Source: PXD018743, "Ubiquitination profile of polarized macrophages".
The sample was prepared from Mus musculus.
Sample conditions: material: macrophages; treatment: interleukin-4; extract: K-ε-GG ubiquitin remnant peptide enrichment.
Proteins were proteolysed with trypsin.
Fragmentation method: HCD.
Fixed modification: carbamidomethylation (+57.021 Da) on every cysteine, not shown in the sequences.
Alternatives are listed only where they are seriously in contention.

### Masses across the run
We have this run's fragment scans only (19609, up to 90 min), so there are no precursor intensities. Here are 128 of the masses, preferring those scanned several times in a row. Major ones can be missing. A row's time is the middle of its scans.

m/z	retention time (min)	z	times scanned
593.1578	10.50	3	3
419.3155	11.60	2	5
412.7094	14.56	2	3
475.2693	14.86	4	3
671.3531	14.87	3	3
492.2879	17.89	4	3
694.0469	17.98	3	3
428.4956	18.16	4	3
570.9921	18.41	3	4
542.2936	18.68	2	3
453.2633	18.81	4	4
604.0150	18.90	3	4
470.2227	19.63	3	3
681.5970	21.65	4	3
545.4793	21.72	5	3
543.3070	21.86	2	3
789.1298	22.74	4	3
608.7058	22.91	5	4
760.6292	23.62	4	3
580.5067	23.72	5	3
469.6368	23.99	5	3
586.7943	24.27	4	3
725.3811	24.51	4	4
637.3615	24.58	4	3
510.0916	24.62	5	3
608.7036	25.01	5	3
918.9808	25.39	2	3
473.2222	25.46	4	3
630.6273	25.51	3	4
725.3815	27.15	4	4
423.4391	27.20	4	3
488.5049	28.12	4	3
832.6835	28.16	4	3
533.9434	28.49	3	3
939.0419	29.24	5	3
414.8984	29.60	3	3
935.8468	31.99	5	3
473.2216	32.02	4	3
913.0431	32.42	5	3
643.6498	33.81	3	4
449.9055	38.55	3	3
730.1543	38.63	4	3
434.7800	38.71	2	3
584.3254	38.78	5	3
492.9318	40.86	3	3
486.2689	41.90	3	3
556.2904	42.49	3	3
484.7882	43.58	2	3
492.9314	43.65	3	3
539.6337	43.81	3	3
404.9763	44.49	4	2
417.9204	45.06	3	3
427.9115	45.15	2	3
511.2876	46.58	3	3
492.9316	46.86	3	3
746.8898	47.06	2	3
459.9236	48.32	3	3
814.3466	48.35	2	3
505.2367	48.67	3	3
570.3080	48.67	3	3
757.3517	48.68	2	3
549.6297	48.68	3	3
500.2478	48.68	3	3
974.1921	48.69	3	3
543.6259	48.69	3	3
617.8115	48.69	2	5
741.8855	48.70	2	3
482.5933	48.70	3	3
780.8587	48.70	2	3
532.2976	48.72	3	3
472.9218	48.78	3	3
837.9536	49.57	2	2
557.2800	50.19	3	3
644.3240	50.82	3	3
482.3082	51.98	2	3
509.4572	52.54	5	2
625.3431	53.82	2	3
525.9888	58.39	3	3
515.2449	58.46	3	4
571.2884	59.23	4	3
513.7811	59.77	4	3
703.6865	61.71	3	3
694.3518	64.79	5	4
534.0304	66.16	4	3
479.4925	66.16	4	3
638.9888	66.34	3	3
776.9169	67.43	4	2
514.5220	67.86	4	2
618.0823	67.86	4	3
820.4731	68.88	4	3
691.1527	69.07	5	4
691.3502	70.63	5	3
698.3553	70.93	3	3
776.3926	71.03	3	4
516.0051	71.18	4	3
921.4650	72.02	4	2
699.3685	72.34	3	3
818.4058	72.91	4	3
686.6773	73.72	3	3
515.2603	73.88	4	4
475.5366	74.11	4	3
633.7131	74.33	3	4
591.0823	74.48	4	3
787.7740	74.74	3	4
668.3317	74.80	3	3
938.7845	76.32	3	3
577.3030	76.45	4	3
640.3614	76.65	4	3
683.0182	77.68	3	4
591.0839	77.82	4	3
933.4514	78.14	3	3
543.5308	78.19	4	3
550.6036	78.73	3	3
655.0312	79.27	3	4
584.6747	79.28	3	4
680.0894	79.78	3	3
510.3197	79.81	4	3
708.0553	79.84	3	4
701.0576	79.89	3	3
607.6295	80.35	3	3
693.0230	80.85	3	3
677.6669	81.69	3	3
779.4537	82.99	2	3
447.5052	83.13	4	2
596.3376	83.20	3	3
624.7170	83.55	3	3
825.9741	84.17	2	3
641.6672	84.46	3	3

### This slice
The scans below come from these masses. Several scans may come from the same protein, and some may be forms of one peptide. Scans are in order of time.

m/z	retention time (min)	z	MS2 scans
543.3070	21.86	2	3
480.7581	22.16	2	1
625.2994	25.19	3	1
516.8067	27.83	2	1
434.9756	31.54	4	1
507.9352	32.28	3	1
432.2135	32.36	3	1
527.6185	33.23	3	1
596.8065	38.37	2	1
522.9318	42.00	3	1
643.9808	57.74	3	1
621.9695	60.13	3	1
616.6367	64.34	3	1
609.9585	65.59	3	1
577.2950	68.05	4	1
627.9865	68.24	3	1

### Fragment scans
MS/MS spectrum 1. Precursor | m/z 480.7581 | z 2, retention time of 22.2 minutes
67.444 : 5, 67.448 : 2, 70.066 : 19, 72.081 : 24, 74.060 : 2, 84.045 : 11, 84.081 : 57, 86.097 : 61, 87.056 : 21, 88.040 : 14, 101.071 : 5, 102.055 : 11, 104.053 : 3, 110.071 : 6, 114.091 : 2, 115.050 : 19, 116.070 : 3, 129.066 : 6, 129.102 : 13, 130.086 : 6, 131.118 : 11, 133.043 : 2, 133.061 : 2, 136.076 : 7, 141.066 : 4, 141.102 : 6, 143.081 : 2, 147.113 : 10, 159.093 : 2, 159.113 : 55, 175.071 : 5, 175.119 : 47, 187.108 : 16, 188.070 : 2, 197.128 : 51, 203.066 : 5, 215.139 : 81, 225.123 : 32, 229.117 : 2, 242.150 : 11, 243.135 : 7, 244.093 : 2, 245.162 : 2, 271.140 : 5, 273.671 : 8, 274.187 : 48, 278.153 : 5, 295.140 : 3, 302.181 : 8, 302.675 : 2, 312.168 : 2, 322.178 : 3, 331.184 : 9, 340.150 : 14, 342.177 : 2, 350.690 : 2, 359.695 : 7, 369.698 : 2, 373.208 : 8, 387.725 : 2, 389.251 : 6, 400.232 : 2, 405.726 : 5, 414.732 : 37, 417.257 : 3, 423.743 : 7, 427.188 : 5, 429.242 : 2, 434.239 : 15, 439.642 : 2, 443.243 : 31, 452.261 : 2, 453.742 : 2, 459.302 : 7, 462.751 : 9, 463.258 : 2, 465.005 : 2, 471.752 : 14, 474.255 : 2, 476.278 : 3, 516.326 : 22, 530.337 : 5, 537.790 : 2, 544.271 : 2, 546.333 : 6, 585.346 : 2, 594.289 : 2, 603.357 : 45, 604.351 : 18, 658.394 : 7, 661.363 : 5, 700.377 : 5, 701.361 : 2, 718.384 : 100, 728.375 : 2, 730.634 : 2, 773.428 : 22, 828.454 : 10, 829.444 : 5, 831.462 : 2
Peptide: ELDSK(+114.04)VR
Conf.: 0.99
Protein: Signal transducer and activator of transcription 1 (Stat1, P42225)
Annotation: immonium V 72.081, immonium E-H2O 84.045, immonium L/I 86.097, immonium D 88.040, a1 102.055, int DS-CO 175.071, y1 175.119, int DS 203.066, a2 215.139, b2-H2O 225.123, int LD 229.117, b2 243.135, y2 274.187, y4 2+ 302.181, b3-H2O 340.150, y5-H2O 2+ 350.690, y5 2+ 359.695, int SK(+114.04)V 429.242, precursor-H2O 2+ 471.752, y3 516.326, int DSK(+114.04)V 544.271, y4-H2O 585.346, y4 603.357, y5-H2O 700.377, y5-NH3 701.361, y5 718.384, y6 831.462

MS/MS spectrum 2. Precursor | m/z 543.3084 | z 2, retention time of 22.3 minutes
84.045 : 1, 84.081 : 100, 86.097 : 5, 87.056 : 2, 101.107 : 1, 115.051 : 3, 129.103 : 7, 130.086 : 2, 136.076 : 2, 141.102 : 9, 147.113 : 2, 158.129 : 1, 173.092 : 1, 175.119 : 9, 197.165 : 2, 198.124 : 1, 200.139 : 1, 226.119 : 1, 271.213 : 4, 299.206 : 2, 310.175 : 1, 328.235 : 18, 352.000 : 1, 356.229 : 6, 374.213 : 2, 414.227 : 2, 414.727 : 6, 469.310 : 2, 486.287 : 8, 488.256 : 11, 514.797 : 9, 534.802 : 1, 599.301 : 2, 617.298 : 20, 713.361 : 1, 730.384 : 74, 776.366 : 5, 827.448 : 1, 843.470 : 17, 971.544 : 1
Peptide: K(+114.04)ILENAQR
Conf.: 0.99
Protein: Signal transducer and activator of transcription 1 (Stat1, P42225)
Annotation: immonium E-H2O 84.045, immonium L/I 86.097, immonium N 87.056, y1 175.119, a2 328.235, b2 356.229, y3 374.213, b3 469.310, y4 488.256, y5 617.298, y6-NH3 713.361, y6 730.384, y7 843.470

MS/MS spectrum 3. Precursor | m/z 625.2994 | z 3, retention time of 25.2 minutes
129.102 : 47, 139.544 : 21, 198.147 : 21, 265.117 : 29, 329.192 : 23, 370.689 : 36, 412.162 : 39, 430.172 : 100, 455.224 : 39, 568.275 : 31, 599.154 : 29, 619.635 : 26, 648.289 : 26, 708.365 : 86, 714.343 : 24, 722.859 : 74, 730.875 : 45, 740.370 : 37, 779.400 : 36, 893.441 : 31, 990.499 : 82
Peptide: EYHPDKNPNAGDK(+114.04)FK
Conf.: 0.90
Protein: DnaJ homolog subfamily A member 2 (Dnaja2, Q9QYJ0)
Annotation: y1-H2O 129.102, a2 265.117, b3-H2O 412.162, b3 430.172, int PDKN 455.224, y5 708.365, y12-NH3 2+ 714.343, y12 2+ 722.859, y6 779.400, y7 893.441, y8 990.499

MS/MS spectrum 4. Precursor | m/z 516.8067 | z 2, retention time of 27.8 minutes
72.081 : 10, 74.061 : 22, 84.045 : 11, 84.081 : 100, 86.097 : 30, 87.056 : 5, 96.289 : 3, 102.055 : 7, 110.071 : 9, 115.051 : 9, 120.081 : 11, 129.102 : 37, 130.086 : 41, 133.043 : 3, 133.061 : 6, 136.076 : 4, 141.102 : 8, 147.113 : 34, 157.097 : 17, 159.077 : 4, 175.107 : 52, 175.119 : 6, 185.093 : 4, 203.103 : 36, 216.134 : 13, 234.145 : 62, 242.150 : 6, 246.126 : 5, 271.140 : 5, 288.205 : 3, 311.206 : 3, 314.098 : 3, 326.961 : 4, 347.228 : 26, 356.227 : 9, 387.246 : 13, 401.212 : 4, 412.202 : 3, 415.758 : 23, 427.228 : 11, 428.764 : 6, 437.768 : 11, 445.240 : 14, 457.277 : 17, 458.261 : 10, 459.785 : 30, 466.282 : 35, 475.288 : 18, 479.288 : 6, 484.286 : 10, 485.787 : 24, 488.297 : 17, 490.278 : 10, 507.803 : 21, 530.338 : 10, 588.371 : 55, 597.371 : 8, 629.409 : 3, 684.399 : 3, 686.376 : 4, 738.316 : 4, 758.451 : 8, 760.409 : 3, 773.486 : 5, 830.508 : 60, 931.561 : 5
Peptide: TTK(+114.04)LQLSK
Conf.: 0.99
Protein: DnaJ homolog subfamily A member 2 (Dnaja2, Q9QYJ0)
Annotation: a1 74.061, immonium Q-NH3 84.045, immonium K-NH3 84.081, immonium L/I 86.097, y1-H2O 129.102, y1-NH3 130.086, y1 147.113, a2 175.107, b2-H2O 185.093, b2 203.103, y2-H2O 216.134, y2 234.145, int LQ 242.150, y3 347.228, int K(+114.04)L 356.227, y6 2+ 415.758, b3-H2O 427.228, b3 445.240, y4-H2O 457.277, y4-NH3 458.261, y7 2+ 466.282, y4 475.288, int K(+114.04)LQ 484.286, precursor-H2O 2+ 507.803, y5 588.371, int K(+114.04)LQL 597.371, b5 686.376, y6 830.508, y7 931.561

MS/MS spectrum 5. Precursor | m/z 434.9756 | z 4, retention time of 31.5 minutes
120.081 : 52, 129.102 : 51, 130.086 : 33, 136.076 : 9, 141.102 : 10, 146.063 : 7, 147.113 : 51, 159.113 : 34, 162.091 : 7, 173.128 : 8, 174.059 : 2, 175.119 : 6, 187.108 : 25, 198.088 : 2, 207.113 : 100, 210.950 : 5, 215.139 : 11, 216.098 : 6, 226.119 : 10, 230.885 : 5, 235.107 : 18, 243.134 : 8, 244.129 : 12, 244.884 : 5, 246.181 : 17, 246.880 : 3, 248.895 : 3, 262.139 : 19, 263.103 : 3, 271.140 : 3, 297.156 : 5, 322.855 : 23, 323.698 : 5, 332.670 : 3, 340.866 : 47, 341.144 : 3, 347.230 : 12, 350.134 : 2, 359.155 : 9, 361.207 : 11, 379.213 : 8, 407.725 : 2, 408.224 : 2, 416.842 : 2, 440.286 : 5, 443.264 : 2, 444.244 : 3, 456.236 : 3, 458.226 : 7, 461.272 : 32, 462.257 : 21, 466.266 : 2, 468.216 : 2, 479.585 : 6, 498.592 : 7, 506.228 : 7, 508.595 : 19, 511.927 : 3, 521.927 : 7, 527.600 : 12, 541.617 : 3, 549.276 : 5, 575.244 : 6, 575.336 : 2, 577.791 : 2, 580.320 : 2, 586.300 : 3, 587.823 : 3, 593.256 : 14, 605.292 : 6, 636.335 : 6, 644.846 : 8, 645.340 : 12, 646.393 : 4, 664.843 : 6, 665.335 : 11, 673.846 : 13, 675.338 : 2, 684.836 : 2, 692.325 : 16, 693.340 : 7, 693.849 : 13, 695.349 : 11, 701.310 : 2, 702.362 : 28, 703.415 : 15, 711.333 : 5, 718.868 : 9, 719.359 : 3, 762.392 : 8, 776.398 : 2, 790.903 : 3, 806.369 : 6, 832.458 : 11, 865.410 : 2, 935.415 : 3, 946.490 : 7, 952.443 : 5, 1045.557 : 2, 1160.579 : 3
Peptide: VSFDKDVNEK(+114.04)NTVK
Conf.: 0.99
Protein: a variant or close relative of Signal transducer and activator of transcription 1 (Stat1, P42225)
Annotation: immonium F 120.081, y1-H2O 129.102, y1-NH3 130.086, y1 147.113, a2 159.113, b2 187.108, y2 246.181, y3 347.230, int SFD 350.134, int DKD 359.155, y6-H2O 2+ 407.725, y6-NH3 2+ 408.224, y4-H2O 443.264, y4-NH3 444.244, int DKDV 458.226, y4 461.272, int FDKD 506.228, y10-NH3 2+ 636.335, y10 2+ 644.846, b6 692.325, y11-NH3 2+ 693.849, y11 2+ 702.362, y5 703.415, y6 832.458, y7 946.490, y8 1045.557, y9 1160.579

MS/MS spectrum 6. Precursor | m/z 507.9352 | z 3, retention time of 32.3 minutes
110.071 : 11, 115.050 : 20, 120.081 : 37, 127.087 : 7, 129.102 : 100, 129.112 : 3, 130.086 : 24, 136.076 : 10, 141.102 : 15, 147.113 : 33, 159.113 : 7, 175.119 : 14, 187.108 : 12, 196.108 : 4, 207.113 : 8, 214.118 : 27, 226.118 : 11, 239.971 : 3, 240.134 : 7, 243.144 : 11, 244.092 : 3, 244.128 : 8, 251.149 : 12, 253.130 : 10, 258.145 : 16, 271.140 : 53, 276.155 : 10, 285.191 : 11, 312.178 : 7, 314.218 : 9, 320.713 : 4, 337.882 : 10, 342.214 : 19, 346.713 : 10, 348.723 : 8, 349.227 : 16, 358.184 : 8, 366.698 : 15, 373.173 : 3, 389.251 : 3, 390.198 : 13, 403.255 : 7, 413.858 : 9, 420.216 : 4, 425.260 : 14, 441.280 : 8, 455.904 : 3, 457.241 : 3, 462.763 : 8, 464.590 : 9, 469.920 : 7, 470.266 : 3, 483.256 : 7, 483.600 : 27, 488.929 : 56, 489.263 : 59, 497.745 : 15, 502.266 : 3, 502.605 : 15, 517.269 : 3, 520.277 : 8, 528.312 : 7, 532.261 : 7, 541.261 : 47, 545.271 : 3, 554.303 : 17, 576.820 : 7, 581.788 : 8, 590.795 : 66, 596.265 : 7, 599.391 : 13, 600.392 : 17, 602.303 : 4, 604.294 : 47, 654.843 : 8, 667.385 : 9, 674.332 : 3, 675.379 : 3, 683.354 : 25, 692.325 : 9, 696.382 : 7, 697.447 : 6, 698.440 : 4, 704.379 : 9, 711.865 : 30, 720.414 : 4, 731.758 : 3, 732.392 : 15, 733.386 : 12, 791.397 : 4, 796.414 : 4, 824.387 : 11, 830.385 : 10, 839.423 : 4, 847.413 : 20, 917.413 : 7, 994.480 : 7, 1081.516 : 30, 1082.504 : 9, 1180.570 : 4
Peptide: VK(+114.04)VSFDKDVNEK
Conf.: 0.99
Protein: a variant or close relative of Signal transducer and activator of transcription 1 (Stat1, P42225)
Annotation: immonium F 120.081, y1-H2O 129.102, y1-NH3 130.086, y1 147.113, int VS-CO 159.113, int VS 187.108, int VN 214.118, int NE 244.092, int DK 244.128, y2-H2O 258.145, y2 276.155, a2 314.218, b2 342.214, y6-NH3 2+ 358.184, y6 2+ 366.698, y3-NH3 373.173, y3 390.198, b3 441.280, int KDVN 457.241, y4 489.263, y8 2+ 497.745, b8 2+ 517.269, b4 528.312, y9-H2O 2+ 532.261, y9 2+ 541.261, y10-H2O 2+ 581.788, y10 2+ 590.795, y5 604.294, b5 675.379, y11 2+ 711.865, y6 732.392, y7-NH3 830.385, y7 847.413, y8 994.480, y9 1081.516

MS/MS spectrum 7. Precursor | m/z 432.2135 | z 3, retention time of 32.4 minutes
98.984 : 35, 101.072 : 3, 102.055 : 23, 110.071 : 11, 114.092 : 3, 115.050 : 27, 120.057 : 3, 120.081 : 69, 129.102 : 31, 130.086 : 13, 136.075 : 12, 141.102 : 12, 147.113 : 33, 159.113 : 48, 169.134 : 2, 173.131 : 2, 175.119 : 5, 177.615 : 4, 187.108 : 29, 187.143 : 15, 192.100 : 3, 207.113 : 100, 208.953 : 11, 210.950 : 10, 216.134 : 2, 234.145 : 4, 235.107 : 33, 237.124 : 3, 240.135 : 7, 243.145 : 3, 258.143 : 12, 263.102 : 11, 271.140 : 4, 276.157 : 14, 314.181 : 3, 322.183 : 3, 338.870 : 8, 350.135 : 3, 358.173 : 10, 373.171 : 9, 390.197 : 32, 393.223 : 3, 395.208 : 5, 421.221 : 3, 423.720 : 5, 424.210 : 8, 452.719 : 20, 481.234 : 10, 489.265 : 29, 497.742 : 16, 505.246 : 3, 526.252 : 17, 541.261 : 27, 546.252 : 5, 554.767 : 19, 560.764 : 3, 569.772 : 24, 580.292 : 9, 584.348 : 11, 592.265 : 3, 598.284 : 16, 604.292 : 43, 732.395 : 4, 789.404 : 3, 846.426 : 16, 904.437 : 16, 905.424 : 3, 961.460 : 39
Compared with scan 6, the neutral mass is about 227.17 Da lighter. The peaks in common include scan 6's y1, y2, y3, y4 and y5. Shifted by that mass, divided by the ion's charge: scan 6's y11 2+ to 598.284 (y9 2+ here).
Peptide: VSFDK(+114.04)DVNEK
Conf.: 0.99
Protein: a variant or close relative of Signal transducer and activator of transcription 1 (Stat1, P42225)
Annotation: immonium E 102.055, immonium F 120.081, y1-H2O 129.102, y1-NH3 130.086, y1 147.113, a2 159.113, b2 187.108, int SF-CO 207.113, int SF 235.107, y2-H2O 258.143, int FD 263.102, y2 276.157, int SFD 350.135, int DK(+114.04) 358.173, y3-NH3 373.171, y3 390.197, y6 2+ 423.720, y7 2+ 481.234, y4 489.265, y8-NH3 2+ 546.252, y8 2+ 554.767, y9 2+ 598.284, y5 604.292, y6 846.426, b7 905.424, y7 961.460

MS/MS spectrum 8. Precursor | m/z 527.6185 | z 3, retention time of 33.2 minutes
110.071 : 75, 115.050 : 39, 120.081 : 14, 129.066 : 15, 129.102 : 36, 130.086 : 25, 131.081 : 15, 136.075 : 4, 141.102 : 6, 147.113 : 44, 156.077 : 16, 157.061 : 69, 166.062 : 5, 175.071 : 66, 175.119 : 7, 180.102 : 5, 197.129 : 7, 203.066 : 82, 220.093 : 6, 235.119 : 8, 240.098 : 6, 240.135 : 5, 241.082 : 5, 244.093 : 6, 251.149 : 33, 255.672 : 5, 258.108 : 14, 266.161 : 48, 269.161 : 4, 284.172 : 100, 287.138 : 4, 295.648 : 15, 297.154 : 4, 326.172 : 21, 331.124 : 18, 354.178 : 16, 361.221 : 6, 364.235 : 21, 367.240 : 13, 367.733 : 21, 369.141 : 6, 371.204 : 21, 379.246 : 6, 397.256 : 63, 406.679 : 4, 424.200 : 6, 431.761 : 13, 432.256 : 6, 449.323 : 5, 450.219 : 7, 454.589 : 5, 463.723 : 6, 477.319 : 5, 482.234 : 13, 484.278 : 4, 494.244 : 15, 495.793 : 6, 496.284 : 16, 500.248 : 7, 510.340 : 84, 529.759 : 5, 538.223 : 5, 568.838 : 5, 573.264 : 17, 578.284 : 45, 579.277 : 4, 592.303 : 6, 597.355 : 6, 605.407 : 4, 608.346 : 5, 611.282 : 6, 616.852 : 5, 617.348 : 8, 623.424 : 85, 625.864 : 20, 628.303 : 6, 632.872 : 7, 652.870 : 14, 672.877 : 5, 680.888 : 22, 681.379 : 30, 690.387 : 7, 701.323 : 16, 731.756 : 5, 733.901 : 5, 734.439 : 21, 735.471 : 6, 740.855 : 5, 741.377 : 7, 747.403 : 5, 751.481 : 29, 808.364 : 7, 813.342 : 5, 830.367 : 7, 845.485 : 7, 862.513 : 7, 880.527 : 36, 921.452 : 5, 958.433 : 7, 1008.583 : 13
Peptide: SDQK(+114.04)QEQLLLHK
Conf.: 0.99
Protein: Signal transducer and activator of transcription 1 (Stat1, P42225)
Annotation: immonium H 110.071, y1-H2O 129.102, y1-NH3 130.086, y1 147.113, a2 175.071, b2 203.066, int QE-H2O 240.098, int DQ 244.093, int LH 251.149, y4 2+ 255.672, int QE 258.108, y2-H2O 266.161, y2 284.172, b4 2+ 287.138, b3 331.124, int LLH 364.235, y6-NH3 2+ 367.733, int QK(+114.04) 371.204, y3-H2O 379.246, y3 397.256, b6-H2O 2+ 406.679, y7-H2O 2+ 431.761, y7-NH3 2+ 432.256, int LLLH 477.319, int K(+114.04)QE-H2O 482.234, int EQLL 484.278, y8-H2O 2+ 495.793, y8-NH3 2+ 496.284, int K(+114.04)QE 500.248, y4 510.340, b4 573.264, y9-NH3 2+ 617.348, y5 623.424, y9 2+ 625.864, int QK(+114.04)QE 628.303, y10-H2O 2+ 680.888, y10-NH3 2+ 681.379, b5 701.323, y11 2+ 747.403, y6 751.481, b6-NH3 813.342, b6 830.367, y7-H2O 862.513, y7 880.527, y8 1008.583

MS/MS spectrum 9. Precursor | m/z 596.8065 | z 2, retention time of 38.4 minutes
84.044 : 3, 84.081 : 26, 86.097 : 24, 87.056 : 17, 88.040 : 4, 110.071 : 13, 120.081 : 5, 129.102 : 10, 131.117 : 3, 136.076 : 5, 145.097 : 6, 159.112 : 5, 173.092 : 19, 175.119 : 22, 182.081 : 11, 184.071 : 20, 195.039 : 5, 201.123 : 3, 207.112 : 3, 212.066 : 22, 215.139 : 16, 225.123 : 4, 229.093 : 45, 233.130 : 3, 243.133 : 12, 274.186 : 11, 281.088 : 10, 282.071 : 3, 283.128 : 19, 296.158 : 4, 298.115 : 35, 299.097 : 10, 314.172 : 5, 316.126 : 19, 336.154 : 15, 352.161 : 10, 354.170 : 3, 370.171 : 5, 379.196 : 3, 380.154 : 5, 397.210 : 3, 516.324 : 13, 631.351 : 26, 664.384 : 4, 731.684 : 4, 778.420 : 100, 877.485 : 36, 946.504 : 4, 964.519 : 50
Peptide: NNSVFDK(+114.04)VR
Conf.: 0.99
Protein: NEDD4-like E3 ubiquitin-protein ligase WWP1 (Wwp1, Q8BZZ3)
Annotation: a1 87.056, immonium D 88.040, immonium F 120.081, y1 175.119, b2-NH3 212.066, b2 229.093, y2 274.186, b3-H2O 298.115, b3-NH3 299.097, b3 316.126, y3 516.324, y4 631.351, y5 778.420, y6 877.485, y7-H2O 946.504, y7 964.519

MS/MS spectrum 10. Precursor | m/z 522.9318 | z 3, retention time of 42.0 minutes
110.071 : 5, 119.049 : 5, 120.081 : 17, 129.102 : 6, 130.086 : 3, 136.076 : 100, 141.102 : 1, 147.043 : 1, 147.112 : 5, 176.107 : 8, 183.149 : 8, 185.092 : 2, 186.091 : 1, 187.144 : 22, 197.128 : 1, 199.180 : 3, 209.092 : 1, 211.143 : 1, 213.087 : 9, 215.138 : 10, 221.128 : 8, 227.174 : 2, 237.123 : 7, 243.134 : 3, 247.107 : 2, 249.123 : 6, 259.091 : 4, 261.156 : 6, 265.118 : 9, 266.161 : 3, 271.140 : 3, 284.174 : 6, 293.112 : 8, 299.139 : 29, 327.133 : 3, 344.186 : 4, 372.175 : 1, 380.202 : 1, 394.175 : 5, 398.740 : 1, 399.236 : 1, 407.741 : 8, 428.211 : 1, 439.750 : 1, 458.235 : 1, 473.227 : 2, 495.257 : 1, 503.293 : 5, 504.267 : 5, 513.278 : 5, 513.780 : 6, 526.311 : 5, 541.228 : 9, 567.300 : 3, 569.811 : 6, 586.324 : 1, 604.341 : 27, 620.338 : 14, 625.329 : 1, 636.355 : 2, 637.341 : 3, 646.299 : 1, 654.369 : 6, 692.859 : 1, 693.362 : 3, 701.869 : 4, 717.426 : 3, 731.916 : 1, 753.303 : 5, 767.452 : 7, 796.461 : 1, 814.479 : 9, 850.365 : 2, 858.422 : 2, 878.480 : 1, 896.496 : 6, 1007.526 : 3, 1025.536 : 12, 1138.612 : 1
Peptide: FTYEPDPITK(+114.04)NK
Conf.: 0.99
Protein: Signal transducer and activator of transcription 1 (Stat1, P42225)
Annotation: immonium F 120.081, y1-H2O 129.102, y1-NH3 130.086, immonium Y 136.076, y1 147.112, int PI-CO 183.149, int PD-CO 185.092, int IT-CO 187.144, int IT-H2O 197.128, int PI 211.143, int PD 213.087, int IT 215.138, a2 221.128, int TY-CO 237.123, int TY-H2O 247.107, b2 249.123, y2 261.156, int TY 265.118, int YE 293.112, b3-H2O 394.175, y6-H2O 2+ 398.740, y6 2+ 407.741, int TK(+114.04)N 458.235, y3 503.293, y8 2+ 513.780, b4 541.228, y4-H2O 586.324, y4 604.341, y5 717.426, b6 753.303, y6-H2O 796.461, y6 814.479, b7 850.365

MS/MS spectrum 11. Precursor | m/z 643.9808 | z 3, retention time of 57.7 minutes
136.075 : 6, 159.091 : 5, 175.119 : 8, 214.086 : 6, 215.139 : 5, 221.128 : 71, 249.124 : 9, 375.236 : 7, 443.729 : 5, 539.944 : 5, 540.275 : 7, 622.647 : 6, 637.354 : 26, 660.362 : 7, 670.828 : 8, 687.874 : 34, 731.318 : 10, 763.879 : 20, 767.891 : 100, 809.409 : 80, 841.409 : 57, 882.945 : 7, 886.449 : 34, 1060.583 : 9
Peptide: TFM(+15.99)CTGRPGW(+31.99)LTVSLR
Conf.: 0.35
Protein: Delta(24)-sterol reductase (Dhcr24, Q8VCH6), if the peptide is right
Annotation: immonium W 159.091, y1 175.119, int LT 215.139, a2 221.128, b2 249.124, y3 375.236, precursor-CH4SO 3+ 622.647, y11 2+ 637.354, y12 2+ 687.874, y13 2+ 767.891, y14-CH4SO 2+ 809.409, y14 2+ 841.409, y9 1060.583

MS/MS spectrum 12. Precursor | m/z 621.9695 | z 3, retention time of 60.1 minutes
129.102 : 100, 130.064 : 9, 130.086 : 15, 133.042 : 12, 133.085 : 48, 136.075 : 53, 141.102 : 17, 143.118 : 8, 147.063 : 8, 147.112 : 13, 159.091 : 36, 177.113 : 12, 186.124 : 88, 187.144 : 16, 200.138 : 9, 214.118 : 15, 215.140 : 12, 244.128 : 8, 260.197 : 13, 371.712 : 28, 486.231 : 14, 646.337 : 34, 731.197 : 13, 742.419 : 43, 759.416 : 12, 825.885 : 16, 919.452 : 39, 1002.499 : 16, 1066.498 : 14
Peptide: NVK(+114.04)DQVM(+15.99)CIEQEIK
Conf.: 0.99
Protein: Signal transducer and activator of transcription 1 (Stat1, P42225)
Annotation: y1-H2O 129.102, y1-NH3 130.086, immonium C(cam) 133.042, y1 147.112, a2 186.124, b2 214.118, y2 260.197, int K(+114.04)DQ 486.231, y5 646.337, y6 759.416, y12 2+ 825.885, y7 919.452, y8 1066.498

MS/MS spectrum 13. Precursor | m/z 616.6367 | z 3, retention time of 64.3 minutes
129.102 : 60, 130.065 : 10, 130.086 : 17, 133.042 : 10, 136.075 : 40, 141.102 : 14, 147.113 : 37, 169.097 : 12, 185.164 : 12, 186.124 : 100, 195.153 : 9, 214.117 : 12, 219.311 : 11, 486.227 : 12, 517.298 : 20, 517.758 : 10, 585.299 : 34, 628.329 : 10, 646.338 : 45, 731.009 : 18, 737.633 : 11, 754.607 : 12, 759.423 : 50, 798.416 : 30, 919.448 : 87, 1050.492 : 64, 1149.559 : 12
Relative to scan 12, the neutral mass is about 16.00 Da lighter. The peaks in common include scan 12's b2, y1, y5, y6 and y7. Shifted by that mass: that scan's y8 to 1050.492.
Peptide: NVK(+114.04)DQVMCIEQEIK
Conf.: 0.99
Protein: Signal transducer and activator of transcription 1 (Stat1, P42225)
Annotation: y1-H2O 129.102, y1-NH3 130.086, immonium C(cam) 133.042, y1 147.113, a2 186.124, b2 214.117, int K(+114.04)DQ 486.227, y4 517.298, int VK(+114.04)DQ 585.299, y5-H2O 628.329, y5 646.338, y6 759.423, b6 798.416, y7 919.448, y8 1050.492, y9 1149.559

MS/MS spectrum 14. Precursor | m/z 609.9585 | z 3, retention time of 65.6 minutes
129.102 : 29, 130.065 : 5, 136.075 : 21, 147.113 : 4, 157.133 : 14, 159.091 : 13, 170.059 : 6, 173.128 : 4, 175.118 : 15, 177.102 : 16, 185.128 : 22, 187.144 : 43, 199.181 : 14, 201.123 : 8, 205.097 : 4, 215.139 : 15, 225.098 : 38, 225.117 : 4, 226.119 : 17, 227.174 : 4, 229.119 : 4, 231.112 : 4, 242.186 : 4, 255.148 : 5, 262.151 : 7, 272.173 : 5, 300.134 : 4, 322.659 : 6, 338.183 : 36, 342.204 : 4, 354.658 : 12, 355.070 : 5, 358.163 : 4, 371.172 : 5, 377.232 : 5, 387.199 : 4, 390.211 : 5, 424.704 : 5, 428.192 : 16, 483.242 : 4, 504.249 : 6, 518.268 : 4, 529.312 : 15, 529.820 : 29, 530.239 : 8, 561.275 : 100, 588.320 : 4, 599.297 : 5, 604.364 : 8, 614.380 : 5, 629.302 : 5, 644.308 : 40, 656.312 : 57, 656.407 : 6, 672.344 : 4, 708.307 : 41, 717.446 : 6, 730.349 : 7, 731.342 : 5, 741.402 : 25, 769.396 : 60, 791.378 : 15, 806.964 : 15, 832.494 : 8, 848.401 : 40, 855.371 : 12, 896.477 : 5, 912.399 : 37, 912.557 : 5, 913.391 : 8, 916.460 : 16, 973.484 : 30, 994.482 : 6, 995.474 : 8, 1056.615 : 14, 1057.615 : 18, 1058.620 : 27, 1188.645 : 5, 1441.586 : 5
Peptide: SHIFGGGLFGFM(+15.99)GNQSR
Conf.: 0.99
Protein: DnaJ homolog subfamily A member 2 (Dnaja2, Q9QYJ0)
Annotation: y1 175.118, int FG-CO 177.102, int FG 205.097, b2 225.098, y2 262.151, y6-CH4SO 2+ 322.659, b3 338.183, y6 2+ 354.658, y3 390.211, y7 2+ 428.192, y4 504.249, y9 2+ 530.239, y5 561.275, b6 599.297, y6-CH4SO 644.308, b7 656.312, y6 708.307, a8 741.402, b8 769.396, y7-CH4SO 791.378, y8-CH4SO 848.401, y7 855.371, y8 912.399, b9 916.460, b10 973.484, y9-CH4SO 995.474

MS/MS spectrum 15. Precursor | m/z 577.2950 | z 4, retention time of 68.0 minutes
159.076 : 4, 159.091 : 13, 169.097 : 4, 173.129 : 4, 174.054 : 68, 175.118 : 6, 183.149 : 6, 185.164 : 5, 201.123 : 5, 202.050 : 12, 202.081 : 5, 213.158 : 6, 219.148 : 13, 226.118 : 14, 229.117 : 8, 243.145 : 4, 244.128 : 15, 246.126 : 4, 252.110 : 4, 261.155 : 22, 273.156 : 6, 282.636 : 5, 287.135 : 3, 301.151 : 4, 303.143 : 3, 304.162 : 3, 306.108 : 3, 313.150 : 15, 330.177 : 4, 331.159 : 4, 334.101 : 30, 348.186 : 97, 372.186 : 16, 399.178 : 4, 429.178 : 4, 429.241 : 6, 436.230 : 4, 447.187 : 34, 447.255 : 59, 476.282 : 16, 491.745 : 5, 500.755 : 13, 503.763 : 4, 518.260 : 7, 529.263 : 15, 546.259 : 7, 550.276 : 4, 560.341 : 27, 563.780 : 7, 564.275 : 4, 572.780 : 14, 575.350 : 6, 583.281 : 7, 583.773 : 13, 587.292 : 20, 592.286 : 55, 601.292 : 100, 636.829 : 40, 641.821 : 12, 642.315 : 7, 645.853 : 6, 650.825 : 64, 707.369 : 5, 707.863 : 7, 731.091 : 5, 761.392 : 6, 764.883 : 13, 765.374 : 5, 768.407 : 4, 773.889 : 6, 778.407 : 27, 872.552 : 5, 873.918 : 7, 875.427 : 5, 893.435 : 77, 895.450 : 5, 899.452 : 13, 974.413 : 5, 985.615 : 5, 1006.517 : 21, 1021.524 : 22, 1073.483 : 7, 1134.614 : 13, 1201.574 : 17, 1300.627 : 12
Peptide: no peptide assigned

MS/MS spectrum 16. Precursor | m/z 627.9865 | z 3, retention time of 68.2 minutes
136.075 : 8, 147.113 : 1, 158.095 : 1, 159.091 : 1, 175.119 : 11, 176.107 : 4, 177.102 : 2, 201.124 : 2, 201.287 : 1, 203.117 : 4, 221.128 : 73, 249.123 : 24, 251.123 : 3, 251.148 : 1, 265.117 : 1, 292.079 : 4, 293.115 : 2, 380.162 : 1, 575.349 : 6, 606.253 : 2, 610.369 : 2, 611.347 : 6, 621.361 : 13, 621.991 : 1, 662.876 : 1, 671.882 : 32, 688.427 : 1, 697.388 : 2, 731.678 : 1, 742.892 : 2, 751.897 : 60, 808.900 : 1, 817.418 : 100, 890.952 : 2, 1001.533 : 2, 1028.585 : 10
Peptide: TFMCTGRPGWLTVSLR
Conf.: 0.99
Protein: Delta(24)-sterol reductase (Dhcr24, Q8VCH6)
Annotation: immonium W 159.091, y1 175.119, int TV 201.124, a2 221.128, b2 249.123, int MC 292.079, b3 380.162, y5 575.349, y11 2+ 621.361, y12-H2O 2+ 662.876, y12 2+ 671.882, y6 688.427, y13-H2O 2+ 742.892, y13 2+ 751.897, y14-NH3 2+ 808.900, y14 2+ 817.418, y15 2+ 890.952, y9 1028.585

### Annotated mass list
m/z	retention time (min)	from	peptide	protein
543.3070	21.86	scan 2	K(+114.04)ILENAQR	Stat1
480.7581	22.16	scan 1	ELDSK(+114.04)VR	Stat1
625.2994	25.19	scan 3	EYHPDKNPNAGDK(+114.04)FK	Dnaja2
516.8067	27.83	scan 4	TTK(+114.04)LQLSK	Dnaja2
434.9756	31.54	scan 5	VSFDKDVNEK(+114.04)NTVK	a variant or close relative of Stat1
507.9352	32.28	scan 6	VK(+114.04)VSFDKDVNEK	a variant or close relative of Stat1
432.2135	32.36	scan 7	VSFDK(+114.04)DVNEK	a variant or close relative of Stat1
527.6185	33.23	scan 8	SDQK(+114.04)QEQLLLHK	Stat1
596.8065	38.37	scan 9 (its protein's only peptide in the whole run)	NNSVFDK(+114.04)VR	Wwp1 (rests on one peptide)
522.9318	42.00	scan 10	FTYEPDPITK(+114.04)NK	Stat1
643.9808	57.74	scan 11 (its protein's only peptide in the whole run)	TFM(+15.99)CTGRPGW(+31.99)LTVSLR (only a guess)	Dhcr24, if the peptide is right (rests on one peptide)
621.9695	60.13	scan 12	NVK(+114.04)DQVM(+15.99)CIEQEIK	Stat1
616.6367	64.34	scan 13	NVK(+114.04)DQVMCIEQEIK	Stat1
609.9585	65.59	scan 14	SHIFGGGLFGFM(+15.99)GNQSR	Dnaja2
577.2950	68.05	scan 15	no label	-
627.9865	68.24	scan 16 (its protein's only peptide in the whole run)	TFMCTGRPGWLTVSLR	Dhcr24 (rests on one peptide)

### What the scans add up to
- Scans 1, 2, 5, 6, 7, 8, 10, 12 and 13: 8 peptides of Signal transducer and activator of transcription 1 (Stat1, P42225) or of its close relatives.
- Scans 3, 4 and 14: 3 peptides of DnaJ homolog subfamily A member 2 (Dnaja2, Q9QYJ0). These scans cover residues 34-48, 89-105 and 132-139 of its 412 residues.